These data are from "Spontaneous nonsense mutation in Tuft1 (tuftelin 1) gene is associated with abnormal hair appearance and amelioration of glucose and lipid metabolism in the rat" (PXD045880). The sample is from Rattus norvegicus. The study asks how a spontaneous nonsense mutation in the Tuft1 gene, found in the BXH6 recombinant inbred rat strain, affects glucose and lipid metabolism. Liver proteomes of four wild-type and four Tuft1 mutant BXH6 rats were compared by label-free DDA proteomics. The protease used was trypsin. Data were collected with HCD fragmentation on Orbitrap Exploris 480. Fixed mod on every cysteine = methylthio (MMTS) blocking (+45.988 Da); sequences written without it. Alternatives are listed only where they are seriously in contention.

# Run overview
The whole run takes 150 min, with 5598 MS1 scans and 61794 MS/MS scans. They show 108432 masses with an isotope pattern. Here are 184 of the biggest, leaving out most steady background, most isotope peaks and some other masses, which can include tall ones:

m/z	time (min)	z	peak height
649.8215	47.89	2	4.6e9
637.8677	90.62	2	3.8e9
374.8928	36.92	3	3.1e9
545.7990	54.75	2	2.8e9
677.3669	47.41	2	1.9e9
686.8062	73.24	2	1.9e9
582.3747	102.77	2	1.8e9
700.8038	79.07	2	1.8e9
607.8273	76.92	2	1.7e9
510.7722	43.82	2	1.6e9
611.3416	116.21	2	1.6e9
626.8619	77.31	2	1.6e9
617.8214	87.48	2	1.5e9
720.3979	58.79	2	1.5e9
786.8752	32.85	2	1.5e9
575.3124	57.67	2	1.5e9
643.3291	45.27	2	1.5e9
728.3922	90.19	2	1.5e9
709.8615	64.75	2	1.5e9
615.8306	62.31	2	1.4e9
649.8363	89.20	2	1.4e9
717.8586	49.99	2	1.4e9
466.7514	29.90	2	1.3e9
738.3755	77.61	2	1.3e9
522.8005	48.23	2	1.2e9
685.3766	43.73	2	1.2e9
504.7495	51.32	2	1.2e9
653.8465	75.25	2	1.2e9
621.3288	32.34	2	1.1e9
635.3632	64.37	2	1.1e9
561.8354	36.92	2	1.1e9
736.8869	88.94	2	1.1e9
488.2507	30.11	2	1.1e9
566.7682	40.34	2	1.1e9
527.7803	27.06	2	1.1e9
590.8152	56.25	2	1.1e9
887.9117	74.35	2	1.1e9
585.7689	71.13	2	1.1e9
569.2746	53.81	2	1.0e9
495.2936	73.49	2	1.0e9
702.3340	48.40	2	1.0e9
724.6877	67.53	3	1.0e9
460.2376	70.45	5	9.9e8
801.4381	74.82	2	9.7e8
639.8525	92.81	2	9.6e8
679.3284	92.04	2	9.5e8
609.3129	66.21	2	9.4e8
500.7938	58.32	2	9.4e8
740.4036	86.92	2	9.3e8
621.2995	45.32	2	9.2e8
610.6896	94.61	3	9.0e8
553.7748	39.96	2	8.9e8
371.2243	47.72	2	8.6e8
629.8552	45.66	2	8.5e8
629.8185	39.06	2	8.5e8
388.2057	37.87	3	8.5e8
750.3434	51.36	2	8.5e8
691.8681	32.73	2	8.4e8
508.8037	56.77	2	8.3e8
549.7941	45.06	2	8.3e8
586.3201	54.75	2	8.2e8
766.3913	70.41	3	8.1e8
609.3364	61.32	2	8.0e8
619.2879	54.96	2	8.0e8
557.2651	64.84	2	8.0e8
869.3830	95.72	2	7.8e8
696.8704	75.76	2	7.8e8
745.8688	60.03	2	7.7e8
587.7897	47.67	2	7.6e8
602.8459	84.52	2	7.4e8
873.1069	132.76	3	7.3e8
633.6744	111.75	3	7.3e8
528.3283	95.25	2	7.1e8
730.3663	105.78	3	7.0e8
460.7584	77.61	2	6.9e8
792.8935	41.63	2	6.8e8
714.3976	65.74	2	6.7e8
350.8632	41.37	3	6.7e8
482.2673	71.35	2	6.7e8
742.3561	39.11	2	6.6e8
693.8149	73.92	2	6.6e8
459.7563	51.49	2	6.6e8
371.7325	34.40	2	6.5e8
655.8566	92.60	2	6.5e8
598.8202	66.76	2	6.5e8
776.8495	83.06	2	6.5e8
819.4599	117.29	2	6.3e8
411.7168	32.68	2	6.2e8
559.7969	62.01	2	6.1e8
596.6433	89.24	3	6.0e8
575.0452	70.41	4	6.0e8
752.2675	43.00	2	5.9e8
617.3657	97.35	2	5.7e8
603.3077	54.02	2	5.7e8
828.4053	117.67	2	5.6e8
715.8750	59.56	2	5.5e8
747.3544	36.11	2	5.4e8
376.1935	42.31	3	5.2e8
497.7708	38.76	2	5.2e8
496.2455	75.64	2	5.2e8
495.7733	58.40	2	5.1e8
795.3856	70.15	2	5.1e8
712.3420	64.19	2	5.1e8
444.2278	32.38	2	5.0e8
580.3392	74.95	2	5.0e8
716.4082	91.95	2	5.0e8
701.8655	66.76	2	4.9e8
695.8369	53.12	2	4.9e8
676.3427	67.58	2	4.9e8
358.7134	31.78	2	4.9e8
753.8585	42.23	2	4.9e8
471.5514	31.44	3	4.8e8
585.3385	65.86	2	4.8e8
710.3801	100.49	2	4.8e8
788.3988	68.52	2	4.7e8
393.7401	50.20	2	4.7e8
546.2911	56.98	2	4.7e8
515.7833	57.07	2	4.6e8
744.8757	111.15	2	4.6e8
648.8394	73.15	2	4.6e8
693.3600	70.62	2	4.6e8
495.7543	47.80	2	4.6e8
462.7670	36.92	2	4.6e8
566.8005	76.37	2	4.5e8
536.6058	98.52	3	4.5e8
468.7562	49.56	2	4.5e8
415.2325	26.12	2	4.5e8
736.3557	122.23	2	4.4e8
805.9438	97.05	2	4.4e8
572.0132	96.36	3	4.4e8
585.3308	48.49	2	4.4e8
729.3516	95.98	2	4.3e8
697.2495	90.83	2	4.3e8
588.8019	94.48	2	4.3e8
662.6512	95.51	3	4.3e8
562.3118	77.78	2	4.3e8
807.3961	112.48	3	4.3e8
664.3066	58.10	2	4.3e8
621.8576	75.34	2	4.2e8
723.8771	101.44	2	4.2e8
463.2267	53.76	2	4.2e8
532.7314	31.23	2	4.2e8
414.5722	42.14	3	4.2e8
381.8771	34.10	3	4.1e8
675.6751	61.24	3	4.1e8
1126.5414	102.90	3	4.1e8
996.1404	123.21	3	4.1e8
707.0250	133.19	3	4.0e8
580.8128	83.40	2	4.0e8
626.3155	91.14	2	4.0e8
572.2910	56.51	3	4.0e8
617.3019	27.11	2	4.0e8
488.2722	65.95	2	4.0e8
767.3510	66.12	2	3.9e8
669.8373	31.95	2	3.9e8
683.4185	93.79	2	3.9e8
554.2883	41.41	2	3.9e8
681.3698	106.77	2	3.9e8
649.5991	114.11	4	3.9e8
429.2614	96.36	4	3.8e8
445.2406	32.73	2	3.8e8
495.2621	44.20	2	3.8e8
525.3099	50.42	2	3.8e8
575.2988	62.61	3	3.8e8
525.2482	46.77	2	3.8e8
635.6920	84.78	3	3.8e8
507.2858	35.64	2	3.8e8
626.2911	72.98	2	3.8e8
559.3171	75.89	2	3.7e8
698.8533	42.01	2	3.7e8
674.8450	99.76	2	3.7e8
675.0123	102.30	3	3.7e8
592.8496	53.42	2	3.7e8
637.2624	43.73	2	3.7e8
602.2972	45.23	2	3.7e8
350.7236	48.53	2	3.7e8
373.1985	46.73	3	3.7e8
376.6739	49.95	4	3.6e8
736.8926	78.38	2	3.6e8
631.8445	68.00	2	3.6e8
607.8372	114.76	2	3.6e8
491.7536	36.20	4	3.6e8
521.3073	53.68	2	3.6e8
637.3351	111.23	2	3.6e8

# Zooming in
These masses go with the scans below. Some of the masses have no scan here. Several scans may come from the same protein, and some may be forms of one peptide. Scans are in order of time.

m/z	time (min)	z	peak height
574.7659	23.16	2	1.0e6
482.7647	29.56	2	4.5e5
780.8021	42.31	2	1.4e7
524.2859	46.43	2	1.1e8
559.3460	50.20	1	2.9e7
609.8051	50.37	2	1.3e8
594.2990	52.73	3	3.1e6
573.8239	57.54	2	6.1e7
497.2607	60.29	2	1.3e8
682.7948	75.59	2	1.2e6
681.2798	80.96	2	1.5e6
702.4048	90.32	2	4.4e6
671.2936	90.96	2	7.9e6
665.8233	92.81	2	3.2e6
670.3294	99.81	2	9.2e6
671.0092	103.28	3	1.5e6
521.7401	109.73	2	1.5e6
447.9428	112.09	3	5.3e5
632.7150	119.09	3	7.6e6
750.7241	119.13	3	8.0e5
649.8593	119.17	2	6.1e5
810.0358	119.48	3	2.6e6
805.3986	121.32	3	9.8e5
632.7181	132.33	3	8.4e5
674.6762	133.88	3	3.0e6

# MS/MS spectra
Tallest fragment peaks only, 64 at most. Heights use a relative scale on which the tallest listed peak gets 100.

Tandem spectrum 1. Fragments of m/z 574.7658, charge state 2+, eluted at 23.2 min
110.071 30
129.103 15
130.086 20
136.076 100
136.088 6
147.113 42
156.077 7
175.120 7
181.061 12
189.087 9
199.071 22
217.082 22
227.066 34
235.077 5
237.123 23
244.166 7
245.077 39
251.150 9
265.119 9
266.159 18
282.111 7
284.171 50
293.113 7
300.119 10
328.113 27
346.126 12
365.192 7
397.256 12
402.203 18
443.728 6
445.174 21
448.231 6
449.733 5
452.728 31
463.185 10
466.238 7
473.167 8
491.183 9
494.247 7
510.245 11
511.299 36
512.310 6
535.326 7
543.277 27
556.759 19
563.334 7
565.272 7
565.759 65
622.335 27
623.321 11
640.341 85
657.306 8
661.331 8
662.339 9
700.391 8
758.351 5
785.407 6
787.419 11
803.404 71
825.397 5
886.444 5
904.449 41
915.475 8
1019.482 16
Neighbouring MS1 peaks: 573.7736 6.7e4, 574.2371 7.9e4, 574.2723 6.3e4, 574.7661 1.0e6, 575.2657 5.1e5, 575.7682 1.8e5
Possible sequences:
  EDTYENLHK 99%
Assigned peaks: [(110.071, "immonium H"), (129.103, "y1-H2O"), (130.086, "y1-NH3"), (136.076, "immonium Y"), (147.113, "y1"), (217.082, "a2"), (227.066, "b2-H2O"), (237.123, "TY-CO internal"), (245.077, "b2"), (251.150, "LH internal"), (265.119, "TY internal"), (266.159, "y2-H2O"), (284.171, "y2"), (293.113, "YE internal"), (328.113, "b3-H2O"), (346.126, "b3"), (365.192, "NLH internal"), (397.256, "y3"), (402.203, "y6²⁺"), (443.728, "y7-H2O²⁺"), (452.728, "y7²⁺"), (510.245, "y8²⁺"), (511.299, "y4"), (565.759, "p-H2O²⁺"), (622.335, "y5-H2O"), (623.321, "y5-NH3"), (640.341, "y5"), (803.404, "y6"), (886.444, "y7-H2O"), (904.449, "y7"), (1019.482, "y8")]

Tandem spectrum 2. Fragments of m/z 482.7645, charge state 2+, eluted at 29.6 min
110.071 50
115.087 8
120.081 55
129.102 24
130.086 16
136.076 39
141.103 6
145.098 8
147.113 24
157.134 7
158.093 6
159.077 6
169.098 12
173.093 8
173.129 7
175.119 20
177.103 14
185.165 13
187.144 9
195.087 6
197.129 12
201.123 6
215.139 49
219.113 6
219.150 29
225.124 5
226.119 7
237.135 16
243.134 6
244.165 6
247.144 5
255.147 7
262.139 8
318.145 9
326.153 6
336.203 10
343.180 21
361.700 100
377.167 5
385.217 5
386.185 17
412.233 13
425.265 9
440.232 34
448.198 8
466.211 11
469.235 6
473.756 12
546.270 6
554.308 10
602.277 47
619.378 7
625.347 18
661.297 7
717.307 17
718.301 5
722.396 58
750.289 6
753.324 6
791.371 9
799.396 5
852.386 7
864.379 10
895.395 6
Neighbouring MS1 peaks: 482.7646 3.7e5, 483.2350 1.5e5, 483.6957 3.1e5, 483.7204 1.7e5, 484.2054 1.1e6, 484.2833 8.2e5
Possible sequences:
  ELPAEHLR 98%
Assigned peaks: [(110.071, "immonium H"), (158.093, "y1-NH3"), (175.119, "y1"), (215.139, "a2"), (225.124, "b2-H2O"), (243.134, "b2"), (361.700, "y6²⁺"), (425.265, "y3"), (473.756, "p-H2O²⁺"), (554.308, "y4"), (625.347, "y5"), (722.396, "y6")]

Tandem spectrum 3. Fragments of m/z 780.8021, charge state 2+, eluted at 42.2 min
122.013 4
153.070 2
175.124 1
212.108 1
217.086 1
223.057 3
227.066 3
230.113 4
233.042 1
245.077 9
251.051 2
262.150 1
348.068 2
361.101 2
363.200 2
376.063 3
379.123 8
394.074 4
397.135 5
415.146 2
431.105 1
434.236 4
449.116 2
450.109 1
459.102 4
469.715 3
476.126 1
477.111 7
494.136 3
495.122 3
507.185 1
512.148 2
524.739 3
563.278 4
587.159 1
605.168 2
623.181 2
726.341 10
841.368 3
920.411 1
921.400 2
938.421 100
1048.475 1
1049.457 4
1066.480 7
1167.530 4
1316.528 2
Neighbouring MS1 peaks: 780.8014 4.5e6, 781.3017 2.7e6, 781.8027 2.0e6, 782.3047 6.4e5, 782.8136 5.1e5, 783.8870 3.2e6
Possible sequences:
  EDCTQPDYEATSR 99%
Assigned peaks: [(223.057, "CT-CO internal"), (227.066, "b2-H2O"), (230.113, "TQ internal"), (233.042, "CT-H2O internal"), (245.077, "b2"), (251.051, "CT internal"), (262.150, "y2"), (363.200, "y3"), (376.063, "b3-H2O"), (394.074, "b3"), (434.236, "y4"), (469.715, "y8²⁺"), (477.111, "b4-H2O"), (494.136, "DCTQ internal"), (495.122, "b4"), (524.739, "y9-H2O²⁺"), (563.278, "y5"), (605.168, "b5-H2O"), (623.181, "b5"), (726.341, "y6"), (841.368, "y7"), (920.411, "y8-H2O"), (921.400, "y8-NH3"), (938.421, "y8"), (1048.475, "y9-H2O"), (1049.457, "y9-NH3"), (1066.480, "y9"), (1167.530, "y10"), (1316.528, "y11")]

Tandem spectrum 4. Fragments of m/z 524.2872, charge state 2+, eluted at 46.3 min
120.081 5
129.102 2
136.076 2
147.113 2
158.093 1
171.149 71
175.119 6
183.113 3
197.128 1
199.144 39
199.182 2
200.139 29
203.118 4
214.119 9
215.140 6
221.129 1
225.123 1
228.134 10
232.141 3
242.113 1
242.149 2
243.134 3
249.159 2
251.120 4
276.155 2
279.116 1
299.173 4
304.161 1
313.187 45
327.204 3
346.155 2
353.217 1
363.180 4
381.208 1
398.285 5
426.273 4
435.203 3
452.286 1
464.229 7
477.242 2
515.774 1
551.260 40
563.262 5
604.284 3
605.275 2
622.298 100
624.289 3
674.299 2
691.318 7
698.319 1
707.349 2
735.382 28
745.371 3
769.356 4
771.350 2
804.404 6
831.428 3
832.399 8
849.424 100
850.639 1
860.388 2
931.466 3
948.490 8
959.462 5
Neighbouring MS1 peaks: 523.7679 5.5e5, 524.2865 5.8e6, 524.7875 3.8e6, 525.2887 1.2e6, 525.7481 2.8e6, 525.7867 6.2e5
Possible sequences:
  VVNIASTMGR 99%
Assigned peaks: [(158.093, "y1-NH3"), (171.149, "a2"), (175.119, "y1"), (199.144, "b2"), (200.139, "NI-CO internal"), (214.119, "VN internal"), (228.134, "NI internal"), (232.141, "y2"), (299.173, "NIA internal"), (313.187, "b3"), (327.204, "VNI internal"), (346.155, "y3-NH3"), (363.180, "y3"), (426.273, "b4"), (464.229, "y4"), (515.774, "p-NH3²⁺"), (551.260, "y5"), (604.284, "y6-H2O"), (605.275, "y6-NH3"), (622.298, "y6"), (735.382, "y7"), (832.399, "y8-NH3"), (849.424, "y8"), (931.466, "y9-NH3"), (948.490, "y9")]

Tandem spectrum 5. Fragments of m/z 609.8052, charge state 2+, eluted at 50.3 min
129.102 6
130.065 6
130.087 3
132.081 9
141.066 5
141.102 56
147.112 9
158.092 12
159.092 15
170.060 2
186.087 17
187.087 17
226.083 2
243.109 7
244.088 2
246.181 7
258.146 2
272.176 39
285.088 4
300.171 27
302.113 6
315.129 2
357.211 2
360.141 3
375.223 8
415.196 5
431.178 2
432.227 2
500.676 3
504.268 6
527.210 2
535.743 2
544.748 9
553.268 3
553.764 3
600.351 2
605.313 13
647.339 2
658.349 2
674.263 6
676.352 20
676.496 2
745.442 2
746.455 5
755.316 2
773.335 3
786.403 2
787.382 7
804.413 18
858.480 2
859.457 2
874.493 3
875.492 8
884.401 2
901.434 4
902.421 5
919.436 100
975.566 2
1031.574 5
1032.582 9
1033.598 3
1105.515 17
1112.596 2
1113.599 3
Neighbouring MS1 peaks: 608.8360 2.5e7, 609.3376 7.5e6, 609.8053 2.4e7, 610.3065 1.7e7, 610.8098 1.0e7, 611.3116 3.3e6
Possible sequences:
  LWDQATEEVK 99%
Assigned peaks: [(129.102, "y1-H2O"), (130.087, "y1-NH3"), (147.112, "y1"), (159.092, "immonium W"), (246.181, "y2"), (272.176, "a2"), (300.171, "b2"), (302.113, "WD internal"), (315.129, "DQA internal"), (357.211, "y3-H2O"), (360.141, "TEE internal"), (375.223, "y3"), (415.196, "b3"), (431.178, "ATEE internal"), (504.268, "y4"), (544.748, "y9-NH3²⁺"), (553.268, "y9²⁺"), (553.764, "y9²⁺ 13C"), (605.313, "y5"), (658.349, "y6-H2O"), (676.352, "y6"), (786.403, "y7-H2O"), (787.382, "y7-NH3"), (804.413, "y7"), (901.434, "y8-H2O"), (902.421, "y8-NH3"), (919.436, "y8"), (1105.515, "y9")]

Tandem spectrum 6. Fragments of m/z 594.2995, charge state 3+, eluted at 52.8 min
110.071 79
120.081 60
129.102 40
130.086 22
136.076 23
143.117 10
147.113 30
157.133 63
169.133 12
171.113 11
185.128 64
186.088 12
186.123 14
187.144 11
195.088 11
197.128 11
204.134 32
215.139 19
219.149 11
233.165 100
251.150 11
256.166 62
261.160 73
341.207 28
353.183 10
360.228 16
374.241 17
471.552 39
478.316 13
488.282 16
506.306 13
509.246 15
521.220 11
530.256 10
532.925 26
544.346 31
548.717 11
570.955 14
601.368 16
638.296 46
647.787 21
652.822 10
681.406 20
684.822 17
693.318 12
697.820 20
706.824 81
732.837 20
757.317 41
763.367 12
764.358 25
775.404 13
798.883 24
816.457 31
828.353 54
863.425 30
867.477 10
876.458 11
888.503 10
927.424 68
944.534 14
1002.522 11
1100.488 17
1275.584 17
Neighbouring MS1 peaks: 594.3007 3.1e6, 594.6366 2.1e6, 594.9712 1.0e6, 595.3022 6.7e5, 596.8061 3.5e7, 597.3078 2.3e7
Possible sequences:
  ALALHGTCTGEHGIGLGK 99%
Assigned peaks: [(110.071, "immonium H"), (129.102, "y1-H2O"), (130.086, "y1-NH3"), (143.117, "GI-CO internal"), (147.113, "y1"), (157.133, "a2"), (171.113, "GI internal"), (185.128, "b2"), (186.123, "y2-H2O"), (195.088, "HG internal"), (204.134, "y2"), (251.150, "LH internal"), (256.166, "b3"), (341.207, "y7²⁺"), (374.241, "y4"), (478.316, "a5"), (506.306, "b5"), (509.246, "y15³⁺"), (532.925, "y16³⁺"), (544.346, "y6"), (638.296, "y13²⁺"), (647.787, "b13²⁺"), (681.406, "y7"), (697.820, "y14-H2O²⁺"), (706.824, "y14²⁺"), (732.837, "b15²⁺"), (763.367, "y15²⁺"), (798.883, "y16²⁺"), (867.477, "y9"), (1100.488, "b11"), (1275.584, "y13")]

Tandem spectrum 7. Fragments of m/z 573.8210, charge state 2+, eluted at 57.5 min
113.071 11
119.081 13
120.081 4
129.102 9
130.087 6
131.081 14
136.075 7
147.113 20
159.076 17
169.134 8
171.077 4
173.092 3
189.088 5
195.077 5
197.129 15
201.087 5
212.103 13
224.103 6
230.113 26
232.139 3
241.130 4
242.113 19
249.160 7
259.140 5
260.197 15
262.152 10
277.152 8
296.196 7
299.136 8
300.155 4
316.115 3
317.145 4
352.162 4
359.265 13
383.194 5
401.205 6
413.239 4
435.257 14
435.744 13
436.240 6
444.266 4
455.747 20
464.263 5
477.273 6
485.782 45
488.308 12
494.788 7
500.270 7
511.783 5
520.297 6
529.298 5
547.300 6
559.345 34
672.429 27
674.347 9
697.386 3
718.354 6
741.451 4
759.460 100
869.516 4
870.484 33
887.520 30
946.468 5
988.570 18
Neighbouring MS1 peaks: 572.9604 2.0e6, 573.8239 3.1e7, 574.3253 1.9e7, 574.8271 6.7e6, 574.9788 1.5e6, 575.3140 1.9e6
Possible sequences:
  ASTQSLAEVLK 99%
Assigned peaks: [(129.102, "y1-H2O"), (130.087, "y1-NH3"), (131.081, "a2"), (147.113, "y1"), (159.076, "b2"), (171.077, "ST-H2O internal"), (173.092, "AE-CO internal"), (189.088, "ST internal"), (201.087, "AE internal"), (212.103, "TQ-H2O internal"), (230.113, "TQ internal"), (242.113, "b3-H2O"), (260.197, "y2"), (299.136, "STQ-H2O internal"), (300.155, "AEV internal"), (317.145, "STQ internal"), (359.265, "y3"), (401.205, "SLAE internal"), (413.239, "LAEV internal"), (435.257, "y8-H2O²⁺"), (444.266, "y8²⁺"), (485.782, "y9-H2O²⁺"), (488.308, "y4"), (494.788, "y9²⁺"), (529.298, "y10-H2O²⁺"), (559.345, "y5"), (672.429, "y6"), (741.451, "y7-H2O"), (759.460, "y7"), (869.516, "y8-H2O"), (887.520, "y8"), (988.570, "y9")]

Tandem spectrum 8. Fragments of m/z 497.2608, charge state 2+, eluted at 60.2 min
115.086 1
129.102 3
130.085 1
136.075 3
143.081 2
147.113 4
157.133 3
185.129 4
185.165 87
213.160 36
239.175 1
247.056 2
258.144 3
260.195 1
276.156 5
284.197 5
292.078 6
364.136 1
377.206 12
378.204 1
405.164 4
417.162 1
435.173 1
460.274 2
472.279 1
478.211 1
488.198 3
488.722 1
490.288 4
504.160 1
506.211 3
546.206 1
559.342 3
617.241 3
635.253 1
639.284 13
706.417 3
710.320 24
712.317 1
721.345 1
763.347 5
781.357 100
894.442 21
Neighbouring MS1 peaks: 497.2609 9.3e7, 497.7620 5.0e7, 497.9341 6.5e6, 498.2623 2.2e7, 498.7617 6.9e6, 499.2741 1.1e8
Possible sequences:
  VLAACLTEK 99%
Assigned peaks: [(115.086, "AA-CO internal"), (129.102, "y1-H2O"), (130.085, "y1-NH3"), (143.081, "AA internal"), (147.113, "y1"), (157.133, "LA-CO internal"), (185.129, "LA internal"), (185.165, "a2"), (213.160, "b2"), (258.144, "y2-H2O"), (276.156, "y2"), (284.197, "b3"), (292.078, "AAC internal"), (364.136, "CLT internal"), (377.206, "y3"), (405.164, "LAAC internal"), (435.173, "ACLT internal"), (472.279, "y4-H2O"), (490.288, "y4"), (639.284, "y5"), (710.320, "y6"), (763.347, "y7-H2O"), (781.357, "y7"), (894.442, "y8")]

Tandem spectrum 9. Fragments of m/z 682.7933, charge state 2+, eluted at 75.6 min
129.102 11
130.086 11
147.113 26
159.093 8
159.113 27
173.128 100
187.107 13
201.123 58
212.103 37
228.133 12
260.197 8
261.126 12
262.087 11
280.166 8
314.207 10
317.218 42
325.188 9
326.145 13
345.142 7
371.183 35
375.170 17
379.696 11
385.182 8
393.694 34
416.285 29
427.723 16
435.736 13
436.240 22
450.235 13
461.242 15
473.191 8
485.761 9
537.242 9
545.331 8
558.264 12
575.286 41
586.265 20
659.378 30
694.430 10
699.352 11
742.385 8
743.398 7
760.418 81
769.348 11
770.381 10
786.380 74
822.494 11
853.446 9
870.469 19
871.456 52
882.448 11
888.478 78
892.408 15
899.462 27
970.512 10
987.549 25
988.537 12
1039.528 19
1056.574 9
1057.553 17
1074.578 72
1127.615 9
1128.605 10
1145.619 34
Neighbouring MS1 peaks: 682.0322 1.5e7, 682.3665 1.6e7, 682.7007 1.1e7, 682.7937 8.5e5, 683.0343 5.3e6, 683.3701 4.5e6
Possible sequences:
  EDDLDSWDLEK 60%
Assigned peaks: [(129.102, "y1-H2O"), (130.086, "y1-NH3"), (147.113, "y1"), (159.093, "immonium W"), (473.191, "b4"), (892.408, "y7")]
Probable co-eluting peptide: TVLM[Oxidation]NPNIASVQTNEVGLK/3 at m/z 682.03, with b2 201.123, y2 260.197, b3 314.207, y3 317.218, y4 416.285, b4 461.242, y5 545.331, b5 575.286, y7 760.418, b7 786.380, y8 888.478, b8 899.462, y9 987.549, y10 1074.578, y11 1145.619

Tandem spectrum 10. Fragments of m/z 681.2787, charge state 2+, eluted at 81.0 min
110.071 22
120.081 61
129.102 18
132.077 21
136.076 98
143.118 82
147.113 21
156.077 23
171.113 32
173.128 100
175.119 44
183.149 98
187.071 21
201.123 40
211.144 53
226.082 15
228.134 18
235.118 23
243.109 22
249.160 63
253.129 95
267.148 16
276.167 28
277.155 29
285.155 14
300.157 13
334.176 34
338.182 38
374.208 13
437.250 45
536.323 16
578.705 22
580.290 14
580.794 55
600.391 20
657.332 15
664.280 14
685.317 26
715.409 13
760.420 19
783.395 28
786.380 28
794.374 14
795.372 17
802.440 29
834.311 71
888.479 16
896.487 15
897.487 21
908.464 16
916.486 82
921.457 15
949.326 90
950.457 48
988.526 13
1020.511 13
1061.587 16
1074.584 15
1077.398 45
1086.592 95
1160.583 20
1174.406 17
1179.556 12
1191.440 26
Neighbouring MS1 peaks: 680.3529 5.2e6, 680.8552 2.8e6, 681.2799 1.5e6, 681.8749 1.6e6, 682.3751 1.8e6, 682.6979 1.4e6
Possible sequences:
  GLNQDCCVVYR 99%
Assigned peaks: [(136.076, "immonium Y"), (143.118, "a2"), (171.113, "b2"), (175.119, "y1"), (267.148, "b3-H2O"), (285.155, "b3"), (338.182, "y2"), (437.250, "y3"), (536.323, "y4"), (685.317, "y5"), (834.311, "y6"), (1077.398, "y8"), (1174.406, "y9-NH3"), (1191.440, "y9")]

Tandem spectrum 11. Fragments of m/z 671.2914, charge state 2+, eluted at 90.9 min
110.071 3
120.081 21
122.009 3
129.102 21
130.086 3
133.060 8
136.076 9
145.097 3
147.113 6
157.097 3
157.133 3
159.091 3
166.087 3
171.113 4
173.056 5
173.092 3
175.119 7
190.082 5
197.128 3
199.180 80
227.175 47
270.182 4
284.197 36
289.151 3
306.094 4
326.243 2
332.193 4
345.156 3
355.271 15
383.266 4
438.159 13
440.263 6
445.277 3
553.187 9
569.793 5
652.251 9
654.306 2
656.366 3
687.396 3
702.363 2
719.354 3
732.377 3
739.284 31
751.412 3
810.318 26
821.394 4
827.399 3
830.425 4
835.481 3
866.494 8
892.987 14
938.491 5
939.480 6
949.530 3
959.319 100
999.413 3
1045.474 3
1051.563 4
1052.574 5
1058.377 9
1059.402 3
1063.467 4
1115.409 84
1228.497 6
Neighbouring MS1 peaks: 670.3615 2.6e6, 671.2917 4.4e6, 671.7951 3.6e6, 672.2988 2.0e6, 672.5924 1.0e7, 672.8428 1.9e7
Possible sequences:
  LLGVCASVDNCR 99%
Assigned peaks: [(129.102, "GV-CO internal"), (157.097, "GV internal"), (171.113, "LG internal"), (175.119, "y1"), (199.180, "a2"), (227.175, "b2"), (270.182, "LGV internal"), (284.197, "b3"), (306.094, "GVC internal"), (355.271, "a4"), (383.266, "b4"), (438.159, "y3"), (553.187, "y4"), (652.251, "y5"), (739.284, "y6"), (810.318, "y7"), (959.319, "y8"), (1058.377, "y9"), (1115.409, "y10"), (1228.497, "y11")]

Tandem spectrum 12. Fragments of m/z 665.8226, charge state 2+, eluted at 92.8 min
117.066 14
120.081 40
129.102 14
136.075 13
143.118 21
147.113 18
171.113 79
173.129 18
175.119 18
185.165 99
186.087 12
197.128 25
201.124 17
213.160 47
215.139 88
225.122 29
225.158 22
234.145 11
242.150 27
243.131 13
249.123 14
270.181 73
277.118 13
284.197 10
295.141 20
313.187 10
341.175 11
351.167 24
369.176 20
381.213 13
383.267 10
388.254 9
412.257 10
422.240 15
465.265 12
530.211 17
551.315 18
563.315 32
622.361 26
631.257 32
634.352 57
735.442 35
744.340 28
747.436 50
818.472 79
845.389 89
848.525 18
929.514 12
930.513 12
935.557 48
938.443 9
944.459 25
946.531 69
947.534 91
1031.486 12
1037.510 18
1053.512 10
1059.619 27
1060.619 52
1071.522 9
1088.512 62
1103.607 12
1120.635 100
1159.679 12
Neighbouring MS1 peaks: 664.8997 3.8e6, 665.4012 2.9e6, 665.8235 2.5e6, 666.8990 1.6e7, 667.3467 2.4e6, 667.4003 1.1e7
Possible sequences:
  ELGSVTLTCFSK 99%
Assigned peaks: [(120.081, "immonium F"), (129.102, "y1-H2O"), (147.113, "y1"), (215.139, "a2"), (225.122, "b2-H2O"), (234.145, "y2"), (243.131, "b2"), (369.176, "b4-H2O"), (381.213, "y3"), (530.211, "y4"), (631.257, "y5"), (744.340, "y6"), (845.389, "y7"), (944.459, "y8"), (1031.486, "y9"), (1088.512, "y10")]
Probable co-eluting peptide: VAVLQALASTVTR/2 at m/z 664.90, with b2 171.113, y1 175.119, b3 270.181, b4 383.267, y5 563.315, y6 634.352, y7 747.436, y8 818.472, y9 946.531, y10 1059.619

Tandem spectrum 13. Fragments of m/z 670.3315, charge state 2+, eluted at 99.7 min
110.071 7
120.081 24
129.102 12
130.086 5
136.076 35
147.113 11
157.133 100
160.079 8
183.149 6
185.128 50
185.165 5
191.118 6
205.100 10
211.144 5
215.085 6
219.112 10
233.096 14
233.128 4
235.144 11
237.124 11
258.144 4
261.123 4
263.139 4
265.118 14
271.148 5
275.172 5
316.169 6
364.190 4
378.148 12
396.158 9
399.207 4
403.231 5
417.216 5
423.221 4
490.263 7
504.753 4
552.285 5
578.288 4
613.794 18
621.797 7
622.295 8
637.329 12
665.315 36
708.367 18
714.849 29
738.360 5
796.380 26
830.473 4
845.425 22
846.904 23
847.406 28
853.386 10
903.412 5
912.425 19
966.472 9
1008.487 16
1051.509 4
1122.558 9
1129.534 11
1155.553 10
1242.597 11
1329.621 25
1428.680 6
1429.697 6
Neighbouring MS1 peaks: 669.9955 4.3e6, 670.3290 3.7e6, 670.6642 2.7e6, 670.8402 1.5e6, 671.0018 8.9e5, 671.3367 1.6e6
Possible sequences:
  LPYLDWDYVR 90%
Assigned peaks: [(136.076, "immonium Y"), (183.149, "a2"), (211.144, "b2"), (552.285, "y4"), (613.794, "y9²⁺"), (738.360, "y5"), (853.386, "y6"), (903.412, "b7"), (966.472, "y7"), (1129.534, "y8")]

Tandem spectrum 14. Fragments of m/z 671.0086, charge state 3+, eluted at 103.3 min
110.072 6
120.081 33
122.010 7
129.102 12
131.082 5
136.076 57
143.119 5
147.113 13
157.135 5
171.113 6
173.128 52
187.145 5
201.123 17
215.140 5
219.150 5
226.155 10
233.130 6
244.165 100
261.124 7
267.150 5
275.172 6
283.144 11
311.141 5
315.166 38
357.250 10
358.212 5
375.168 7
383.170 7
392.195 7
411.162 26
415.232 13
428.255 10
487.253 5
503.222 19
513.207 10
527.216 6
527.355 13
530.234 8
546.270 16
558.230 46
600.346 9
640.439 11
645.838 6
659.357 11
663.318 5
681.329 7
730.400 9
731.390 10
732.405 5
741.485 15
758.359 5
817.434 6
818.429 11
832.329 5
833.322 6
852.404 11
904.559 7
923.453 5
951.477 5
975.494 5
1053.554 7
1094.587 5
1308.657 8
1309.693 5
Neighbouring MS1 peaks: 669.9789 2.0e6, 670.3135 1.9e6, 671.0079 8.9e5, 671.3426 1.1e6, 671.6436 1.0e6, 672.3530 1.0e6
Possible sequences:
  SLPYNQPGTCYTLVALPK 99%
Assigned peaks: [(129.102, "y1-H2O"), (136.076, "immonium Y"), (147.113, "y1"), (173.128, "a2"), (201.123, "b2"), (226.155, "y2-H2O"), (244.165, "y2"), (357.250, "y3"), (375.168, "PYN internal"), (503.222, "PYNQ internal"), (527.355, "y5"), (640.439, "y6"), (645.838, "y12-H2O²⁺"), (741.485, "y7"), (1053.554, "y9"), (1308.657, "y12")]

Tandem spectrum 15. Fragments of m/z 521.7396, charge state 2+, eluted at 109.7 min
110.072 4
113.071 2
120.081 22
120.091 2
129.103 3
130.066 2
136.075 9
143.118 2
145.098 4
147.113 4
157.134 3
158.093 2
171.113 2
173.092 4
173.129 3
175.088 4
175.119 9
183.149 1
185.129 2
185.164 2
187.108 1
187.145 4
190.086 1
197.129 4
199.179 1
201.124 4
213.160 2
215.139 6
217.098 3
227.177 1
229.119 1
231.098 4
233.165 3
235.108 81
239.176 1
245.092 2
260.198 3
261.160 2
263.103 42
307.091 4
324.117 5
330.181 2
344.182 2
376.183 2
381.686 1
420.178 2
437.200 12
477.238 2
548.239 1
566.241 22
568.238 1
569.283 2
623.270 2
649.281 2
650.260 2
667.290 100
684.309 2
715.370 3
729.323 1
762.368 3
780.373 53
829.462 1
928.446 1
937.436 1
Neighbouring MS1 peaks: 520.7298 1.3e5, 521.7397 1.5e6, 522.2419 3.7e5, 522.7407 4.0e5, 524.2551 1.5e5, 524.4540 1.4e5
Possible sequences:
  DFITEICR 99%
Assigned peaks: [(120.081, "immonium F"), (158.093, "y1-NH3"), (175.119, "y1"), (187.145, "IT-CO internal"), (197.129, "IT-H2O internal"), (215.139, "IT internal"), (231.098, "TE internal"), (233.165, "FI-CO internal"), (235.108, "a2"), (245.092, "b2-H2O"), (261.160, "FI internal"), (263.103, "b2"), (307.091, "y2-NH3"), (324.117, "y2"), (344.182, "ITE internal"), (376.183, "b3"), (381.686, "y6-H2O²⁺"), (437.200, "y3"), (477.238, "b4"), (566.241, "y4"), (649.281, "y5-H2O"), (650.260, "y5-NH3"), (667.290, "y5"), (762.368, "y6-H2O"), (780.373, "y6")]

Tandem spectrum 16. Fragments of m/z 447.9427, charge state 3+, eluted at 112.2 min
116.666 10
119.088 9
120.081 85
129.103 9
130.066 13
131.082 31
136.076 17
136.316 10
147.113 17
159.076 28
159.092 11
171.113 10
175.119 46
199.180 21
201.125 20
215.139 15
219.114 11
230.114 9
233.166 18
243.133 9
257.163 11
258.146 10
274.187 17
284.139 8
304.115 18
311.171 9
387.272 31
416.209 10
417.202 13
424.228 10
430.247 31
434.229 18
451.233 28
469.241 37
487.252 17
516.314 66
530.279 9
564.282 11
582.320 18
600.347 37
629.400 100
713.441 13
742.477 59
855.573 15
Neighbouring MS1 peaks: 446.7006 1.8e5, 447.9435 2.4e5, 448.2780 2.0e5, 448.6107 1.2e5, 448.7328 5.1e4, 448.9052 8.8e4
Possible sequences:
  SAVGTAILLELVR 99%
Assigned peaks: [(131.082, "a2"), (159.076, "b2"), (171.113, "AV internal"), (175.119, "y1"), (215.139, "LE-CO internal"), (230.114, "GTA internal"), (243.133, "LE internal"), (257.163, "y2-NH3"), (258.146, "b3"), (274.187, "y2"), (387.272, "y3"), (416.209, "b5"), (469.241, "b6-H2O"), (487.252, "b6"), (516.314, "y4"), (582.320, "b7-H2O"), (629.400, "y5"), (742.477, "y6"), (855.573, "y7")]

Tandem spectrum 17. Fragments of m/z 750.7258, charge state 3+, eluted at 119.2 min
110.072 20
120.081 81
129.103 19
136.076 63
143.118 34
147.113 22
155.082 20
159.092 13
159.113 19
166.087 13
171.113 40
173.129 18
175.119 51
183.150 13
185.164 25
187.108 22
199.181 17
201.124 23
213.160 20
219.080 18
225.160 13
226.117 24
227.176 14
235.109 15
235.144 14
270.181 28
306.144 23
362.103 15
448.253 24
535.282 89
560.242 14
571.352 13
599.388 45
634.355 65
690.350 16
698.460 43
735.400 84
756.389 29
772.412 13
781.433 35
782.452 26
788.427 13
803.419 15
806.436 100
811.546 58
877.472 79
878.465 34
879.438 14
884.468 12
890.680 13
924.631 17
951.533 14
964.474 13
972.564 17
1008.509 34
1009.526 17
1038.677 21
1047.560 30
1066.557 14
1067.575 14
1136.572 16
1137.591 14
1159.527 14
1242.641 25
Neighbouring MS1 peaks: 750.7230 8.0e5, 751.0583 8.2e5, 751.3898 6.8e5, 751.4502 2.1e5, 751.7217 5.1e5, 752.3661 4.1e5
Possible sequences:
  GLVSTLQNATEQMAATVSSSVR 90%
Assigned peaks: [(143.118, "a2"), (171.113, "b2"), (175.119, "y1"), (270.181, "b3"), (448.253, "y4"), (535.282, "y5"), (571.352, "b6"), (634.355, "y6"), (735.400, "y7"), (788.427, "y8-H2O"), (806.436, "y8"), (877.472, "y9"), (884.468, "b9"), (1008.509, "y10"), (1136.572, "y11"), (1242.641, "b12")]

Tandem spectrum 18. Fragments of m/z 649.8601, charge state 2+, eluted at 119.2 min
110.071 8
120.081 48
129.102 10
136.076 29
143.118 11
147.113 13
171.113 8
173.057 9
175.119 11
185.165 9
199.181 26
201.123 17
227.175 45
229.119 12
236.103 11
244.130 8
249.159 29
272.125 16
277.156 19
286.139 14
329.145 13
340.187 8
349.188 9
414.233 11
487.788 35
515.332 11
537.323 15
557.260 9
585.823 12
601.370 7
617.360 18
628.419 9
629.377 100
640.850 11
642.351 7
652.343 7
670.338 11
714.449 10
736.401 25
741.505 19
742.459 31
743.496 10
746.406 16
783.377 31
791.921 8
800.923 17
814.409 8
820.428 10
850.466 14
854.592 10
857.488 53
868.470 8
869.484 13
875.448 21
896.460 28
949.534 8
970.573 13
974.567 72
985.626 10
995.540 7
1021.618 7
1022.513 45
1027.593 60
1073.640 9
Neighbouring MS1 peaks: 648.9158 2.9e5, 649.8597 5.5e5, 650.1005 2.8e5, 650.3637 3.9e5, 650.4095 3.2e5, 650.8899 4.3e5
Possible sequences:
  DGVGLDLPPLFR 99%
Assigned peaks: [(120.081, "immonium F"), (173.057, "b2"), (175.119, "y1"), (244.130, "a3"), (272.125, "b3"), (286.139, "GLD internal"), (329.145, "b4"), (557.260, "b6"), (629.377, "y5"), (640.850, "p-H2O²⁺"), (670.338, "b7"), (742.459, "y6"), (857.488, "y7"), (970.573, "y8"), (1027.593, "y9")]

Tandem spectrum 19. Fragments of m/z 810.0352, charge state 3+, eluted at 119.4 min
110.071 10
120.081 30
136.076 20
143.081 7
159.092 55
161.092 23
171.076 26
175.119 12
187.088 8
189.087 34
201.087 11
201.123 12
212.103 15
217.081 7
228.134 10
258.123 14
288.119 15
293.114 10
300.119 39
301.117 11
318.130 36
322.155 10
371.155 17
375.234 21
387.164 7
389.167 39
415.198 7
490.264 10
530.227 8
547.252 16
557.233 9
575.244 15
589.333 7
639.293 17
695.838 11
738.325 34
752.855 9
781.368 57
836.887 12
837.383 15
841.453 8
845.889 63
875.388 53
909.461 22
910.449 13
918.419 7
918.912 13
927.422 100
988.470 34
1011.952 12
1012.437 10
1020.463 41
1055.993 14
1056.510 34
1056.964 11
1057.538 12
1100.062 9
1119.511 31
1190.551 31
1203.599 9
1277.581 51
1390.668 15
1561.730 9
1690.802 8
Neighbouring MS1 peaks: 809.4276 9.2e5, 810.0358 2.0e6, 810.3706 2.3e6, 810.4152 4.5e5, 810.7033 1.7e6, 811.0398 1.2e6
Possible sequences:
  TSEAWYEGNLSAMLHCVDLSR 99%
Assigned peaks: [(110.071, "immonium H"), (136.076, "immonium Y"), (159.092, "immonium W"), (161.092, "a2"), (171.076, "b2-H2O"), (175.119, "y1"), (189.087, "b2"), (201.087, "EA internal"), (201.123, "LS internal"), (217.081, "SE internal"), (228.134, "NL internal"), (258.123, "AW internal"), (288.119, "SEA internal"), (293.114, "YE internal"), (300.119, "b3-H2O"), (301.117, "EGN internal"), (318.130, "b3"), (371.155, "b4-H2O"), (375.234, "y3"), (387.164, "EAW internal"), (389.167, "b4"), (490.264, "y4"), (547.252, "a5"), (557.233, "b5-H2O"), (575.244, "b5"), (589.333, "y5"), (639.293, "y11²⁺"), (695.838, "y12²⁺"), (738.325, "y6"), (752.855, "y13²⁺"), (781.368, "y14²⁺"), (836.887, "b15-H2O²⁺"), (837.383, "b15-H2O²⁺ 13C"), (845.889, "b15²⁺"), (875.388, "y7"), (918.419, "y16-H2O²⁺"), (918.912, "y16-NH3²⁺"), (927.422, "y16²⁺"), (988.470, "y8"), (1011.952, "y17-NH3²⁺"), (1020.463, "y17²⁺"), (1055.993, "y18²⁺"), (1119.511, "y9"), (1190.551, "y10"), (1277.581, "y11"), (1390.668, "y12"), (1561.730, "y14")]

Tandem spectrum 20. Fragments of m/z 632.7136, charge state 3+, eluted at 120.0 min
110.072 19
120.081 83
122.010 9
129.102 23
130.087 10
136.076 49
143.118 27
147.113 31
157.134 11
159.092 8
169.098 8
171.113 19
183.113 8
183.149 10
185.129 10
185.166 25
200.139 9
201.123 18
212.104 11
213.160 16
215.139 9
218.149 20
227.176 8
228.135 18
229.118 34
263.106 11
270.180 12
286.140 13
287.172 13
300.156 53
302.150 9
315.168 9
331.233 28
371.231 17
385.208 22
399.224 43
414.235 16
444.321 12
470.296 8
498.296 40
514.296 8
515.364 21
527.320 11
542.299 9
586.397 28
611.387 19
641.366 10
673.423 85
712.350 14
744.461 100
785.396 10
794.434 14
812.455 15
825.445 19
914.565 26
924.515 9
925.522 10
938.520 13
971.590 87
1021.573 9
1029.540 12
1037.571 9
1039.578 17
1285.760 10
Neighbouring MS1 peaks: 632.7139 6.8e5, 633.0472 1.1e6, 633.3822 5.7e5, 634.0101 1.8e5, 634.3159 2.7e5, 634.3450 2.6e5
Possible sequences:
  LDAVVIGSGIGGLASAAILAK 99%
Assigned peaks: [(129.102, "y1-H2O"), (130.087, "y1-NH3"), (143.118, "AV-CO internal"), (147.113, "y1"), (157.134, "LA-CO internal"), (171.113, "AV internal"), (185.129, "LA internal"), (185.166, "VI-CO internal"), (200.139, "y2-H2O"), (201.123, "a2"), (213.160, "VI internal"), (218.149, "y2"), (227.176, "IL internal"), (228.135, "GIG internal"), (229.118, "b2"), (270.180, "AVV internal"), (286.140, "DAV internal"), (300.156, "b3"), (315.168, "IGSG internal"), (331.233, "y3"), (371.231, "a4"), (385.208, "DAVV internal"), (399.224, "b4"), (444.321, "y4"), (470.296, "a5"), (498.296, "b5"), (515.364, "y5"), (586.397, "y6"), (611.387, "b6"), (673.423, "y7"), (744.461, "y8"), (794.434, "b9-H2O"), (812.455, "b9"), (914.565, "y10"), (925.522, "b10"), (971.590, "y11"), (1021.573, "b12-H2O"), (1039.578, "b12"), (1285.760, "y15")]

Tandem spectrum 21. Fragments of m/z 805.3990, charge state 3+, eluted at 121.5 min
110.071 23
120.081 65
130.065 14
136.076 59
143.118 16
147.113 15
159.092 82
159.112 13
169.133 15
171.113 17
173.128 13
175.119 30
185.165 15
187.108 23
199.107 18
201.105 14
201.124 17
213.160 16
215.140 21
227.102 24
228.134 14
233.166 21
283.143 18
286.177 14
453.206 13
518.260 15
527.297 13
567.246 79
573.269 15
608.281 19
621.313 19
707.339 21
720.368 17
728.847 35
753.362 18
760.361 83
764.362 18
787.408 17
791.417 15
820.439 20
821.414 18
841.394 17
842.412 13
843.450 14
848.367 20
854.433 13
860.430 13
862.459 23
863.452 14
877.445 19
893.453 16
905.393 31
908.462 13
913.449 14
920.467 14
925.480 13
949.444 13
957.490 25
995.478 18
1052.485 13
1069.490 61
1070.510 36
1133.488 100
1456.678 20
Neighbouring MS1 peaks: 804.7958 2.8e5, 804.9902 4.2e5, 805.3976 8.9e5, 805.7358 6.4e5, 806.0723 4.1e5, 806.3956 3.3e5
Possible sequences:
  GLWGLVNNAGISVPMGPNEWM[Oxidation]R 90%
Assigned peaks: [(143.118, "a2"), (159.092, "immonium W"), (171.113, "b2"), (175.119, "y1"), (527.297, "b5"), (567.246, "y9²⁺"), (841.394, "y7-CH4SO"), (848.367, "y6"), (905.393, "y7"), (908.462, "b9-NH3"), (925.480, "b9"), (1069.490, "y9-CH4SO"), (1133.488, "y9")]

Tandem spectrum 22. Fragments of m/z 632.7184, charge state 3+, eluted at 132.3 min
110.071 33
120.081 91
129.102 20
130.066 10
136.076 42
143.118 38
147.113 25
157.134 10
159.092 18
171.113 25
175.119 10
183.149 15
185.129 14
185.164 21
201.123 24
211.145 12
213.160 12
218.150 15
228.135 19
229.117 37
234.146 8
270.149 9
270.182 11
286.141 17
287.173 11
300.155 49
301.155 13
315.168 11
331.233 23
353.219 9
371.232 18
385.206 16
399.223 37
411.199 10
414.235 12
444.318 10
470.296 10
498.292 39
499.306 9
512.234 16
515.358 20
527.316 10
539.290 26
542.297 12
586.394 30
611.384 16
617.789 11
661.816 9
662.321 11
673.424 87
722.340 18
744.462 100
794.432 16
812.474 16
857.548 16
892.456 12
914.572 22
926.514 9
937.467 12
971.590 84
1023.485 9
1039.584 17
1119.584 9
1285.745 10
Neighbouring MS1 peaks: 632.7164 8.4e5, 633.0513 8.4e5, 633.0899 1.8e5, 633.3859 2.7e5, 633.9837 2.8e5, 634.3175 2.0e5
The same precursor as scan 20, but 12 min later. Recurring here: scan 20's y4, y5, y6, y7, y8, y10, y11 and y15.
Possible sequences:
  LDAVVIGSGIGGLASAAILAK 90%
Assigned peaks: [(129.102, "y1-H2O"), (143.118, "AV-CO internal"), (147.113, "y1"), (157.134, "LA-CO internal"), (171.113, "AV internal"), (185.129, "LA internal"), (185.164, "VI-CO internal"), (201.123, "a2"), (213.160, "VI internal"), (218.150, "y2"), (228.135, "GIG internal"), (229.117, "b2"), (270.182, "AVV internal"), (286.141, "DAV internal"), (300.155, "b3"), (315.168, "IGSG internal"), (331.233, "y3"), (385.206, "DAVV internal"), (399.223, "b4"), (444.318, "y4"), (470.296, "a5"), (498.292, "b5"), (515.358, "y5"), (586.394, "y6"), (611.384, "b6"), (673.424, "y7"), (744.462, "y8"), (794.432, "b9-H2O"), (857.548, "y9"), (914.572, "y10"), (971.590, "y11"), (1039.584, "b12"), (1285.745, "y15")]

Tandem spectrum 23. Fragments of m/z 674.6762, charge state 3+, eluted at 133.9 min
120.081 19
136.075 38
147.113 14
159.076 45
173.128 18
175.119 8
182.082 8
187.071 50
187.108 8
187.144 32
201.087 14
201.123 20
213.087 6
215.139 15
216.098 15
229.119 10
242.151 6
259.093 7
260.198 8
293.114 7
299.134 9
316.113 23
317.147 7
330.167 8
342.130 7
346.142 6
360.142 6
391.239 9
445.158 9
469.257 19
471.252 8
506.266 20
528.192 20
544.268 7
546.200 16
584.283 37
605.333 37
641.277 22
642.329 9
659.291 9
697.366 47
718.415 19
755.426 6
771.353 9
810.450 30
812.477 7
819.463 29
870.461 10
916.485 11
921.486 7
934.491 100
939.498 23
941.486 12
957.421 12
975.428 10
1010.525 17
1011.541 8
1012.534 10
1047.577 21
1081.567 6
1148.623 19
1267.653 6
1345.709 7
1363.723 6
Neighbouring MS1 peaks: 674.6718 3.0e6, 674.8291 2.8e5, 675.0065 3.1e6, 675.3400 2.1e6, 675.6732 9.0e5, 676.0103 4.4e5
Possible sequences:
  DAEETISQTIDTIVDMIK 90%
Assigned peaks: [(147.113, "y1"), (159.076, "a2"), (187.071, "b2"), (187.144, "TI-CO internal"), (201.087, "AE internal"), (215.139, "TI internal"), (216.098, "SQ internal"), (229.119, "ID internal"), (259.093, "EE internal"), (260.198, "y2"), (299.134, "SQT-H2O internal"), (316.113, "b3"), (317.147, "SQT internal"), (330.167, "TID internal"), (342.130, "EET-H2O internal"), (346.142, "VDM internal"), (360.142, "EET internal"), (391.239, "y3"), (445.158, "b4"), (506.266, "y4"), (528.192, "b5-H2O"), (546.200, "b5"), (605.333, "y5"), (641.277, "b6-H2O"), (659.291, "b6"), (718.415, "y6"), (819.463, "y7"), (916.485, "y8-H2O"), (934.491, "y8"), (957.421, "b9-H2O"), (975.428, "b9"), (1047.577, "y9"), (1148.623, "y10"), (1345.709, "y12-H2O"), (1363.723, "y12")]
Probable co-eluting peptide: TVIQAEIDAAAELIDFFR/3 at m/z 674.70, with y1 175.119, b2 201.123, y3 469.257, y4 584.283, y5 697.366, b7 755.426, y6 810.450, b8 870.461, y7 939.498, y8 1010.525, b10 1012.534, y9 1081.567

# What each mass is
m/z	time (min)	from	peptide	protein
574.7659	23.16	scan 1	EDTYENLHK	Tfr2
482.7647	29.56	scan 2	ELPAEHLR	Shroom1
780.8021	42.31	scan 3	EDCTQPDYEATSR	Prodh2
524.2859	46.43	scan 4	VVNIASTMGR	Rdh7
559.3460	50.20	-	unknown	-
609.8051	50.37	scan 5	LWDQATEEVK	Rdh7
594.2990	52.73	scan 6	ALALHGTCTGEHGIGLGK	Ldhd
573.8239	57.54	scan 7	ASTQSLAEVLK	Retsat
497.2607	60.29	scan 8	VLAACLTEK	Rdh7 (or a close relative)
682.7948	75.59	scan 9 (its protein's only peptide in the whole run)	EDDLDSWDLEK (uncertain)	C2cd2, if the peptide is right (rests on one peptide)
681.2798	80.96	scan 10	GLNQDCCVVYR	Araf
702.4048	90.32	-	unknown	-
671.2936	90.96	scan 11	LLGVCASVDNCR	A1cf
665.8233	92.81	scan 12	ELGSVTLTCFSK	Ceacam1
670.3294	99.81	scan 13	LPYLDWDYVR	Shroom1
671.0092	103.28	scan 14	SLPYNQPGTCYTLVALPK	Copg1
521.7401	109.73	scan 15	DFITEICR	Pnpt1
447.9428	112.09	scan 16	SAVGTAILLELVR	Tfr2
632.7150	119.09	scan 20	LDAVVIGSGIGGLASAAILAK	a variant or close relative of Retsat
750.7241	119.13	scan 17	GLVSTLQNATEQMAATVSSSVR	Edc4
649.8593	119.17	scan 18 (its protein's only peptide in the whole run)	DGVGLDLPPLFR	Slfn5 (rests on one peptide)
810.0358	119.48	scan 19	TSEAWYEGNLSAMLHCVDLSR	Prodh2
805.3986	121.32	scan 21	GLWGLVNNAGISVPMGPNEWM[Oxidation]R	Rdh7
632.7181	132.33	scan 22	LDAVVIGSGIGGLASAAILAK	a variant or close relative of Retsat
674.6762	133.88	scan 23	DAEETISQTIDTIVDMIK	Col6a1

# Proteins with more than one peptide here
- Scans 1 and 16: 2 peptides of Transferrin receptor protein 2 (Tfr2, B2GUY2). These scans cover residues 438-450 and 596-604 of its 798 residues.
- Scans 2 and 13: 2 peptides of Shroom family member 1 (Shroom1, A0A8I5ZRQ2). These scans cover residues 88-97 and 801-808 of its 873 residues.
- Scans 3 and 19: 2 peptides of Hydroxyproline dehydrogenase (Prodh2, Q2V057). These scans cover residues 123-143 and 321-333 of its 456 residues.
- Scans 4, 5, 8 and 21: 4 peptides of Retinol dehydrogenase 7 (Rdh7, P55006). These scans cover residues 56-64, 105-126, 159-168 and 226-235 of its 317 residues. 1 of the peptides could also come from a close relative.
- Scans 7, 20 and 22: 2 peptides of All-trans-retinol 13,14-reductase (Retsat, Q8VHE9) or of its close relatives.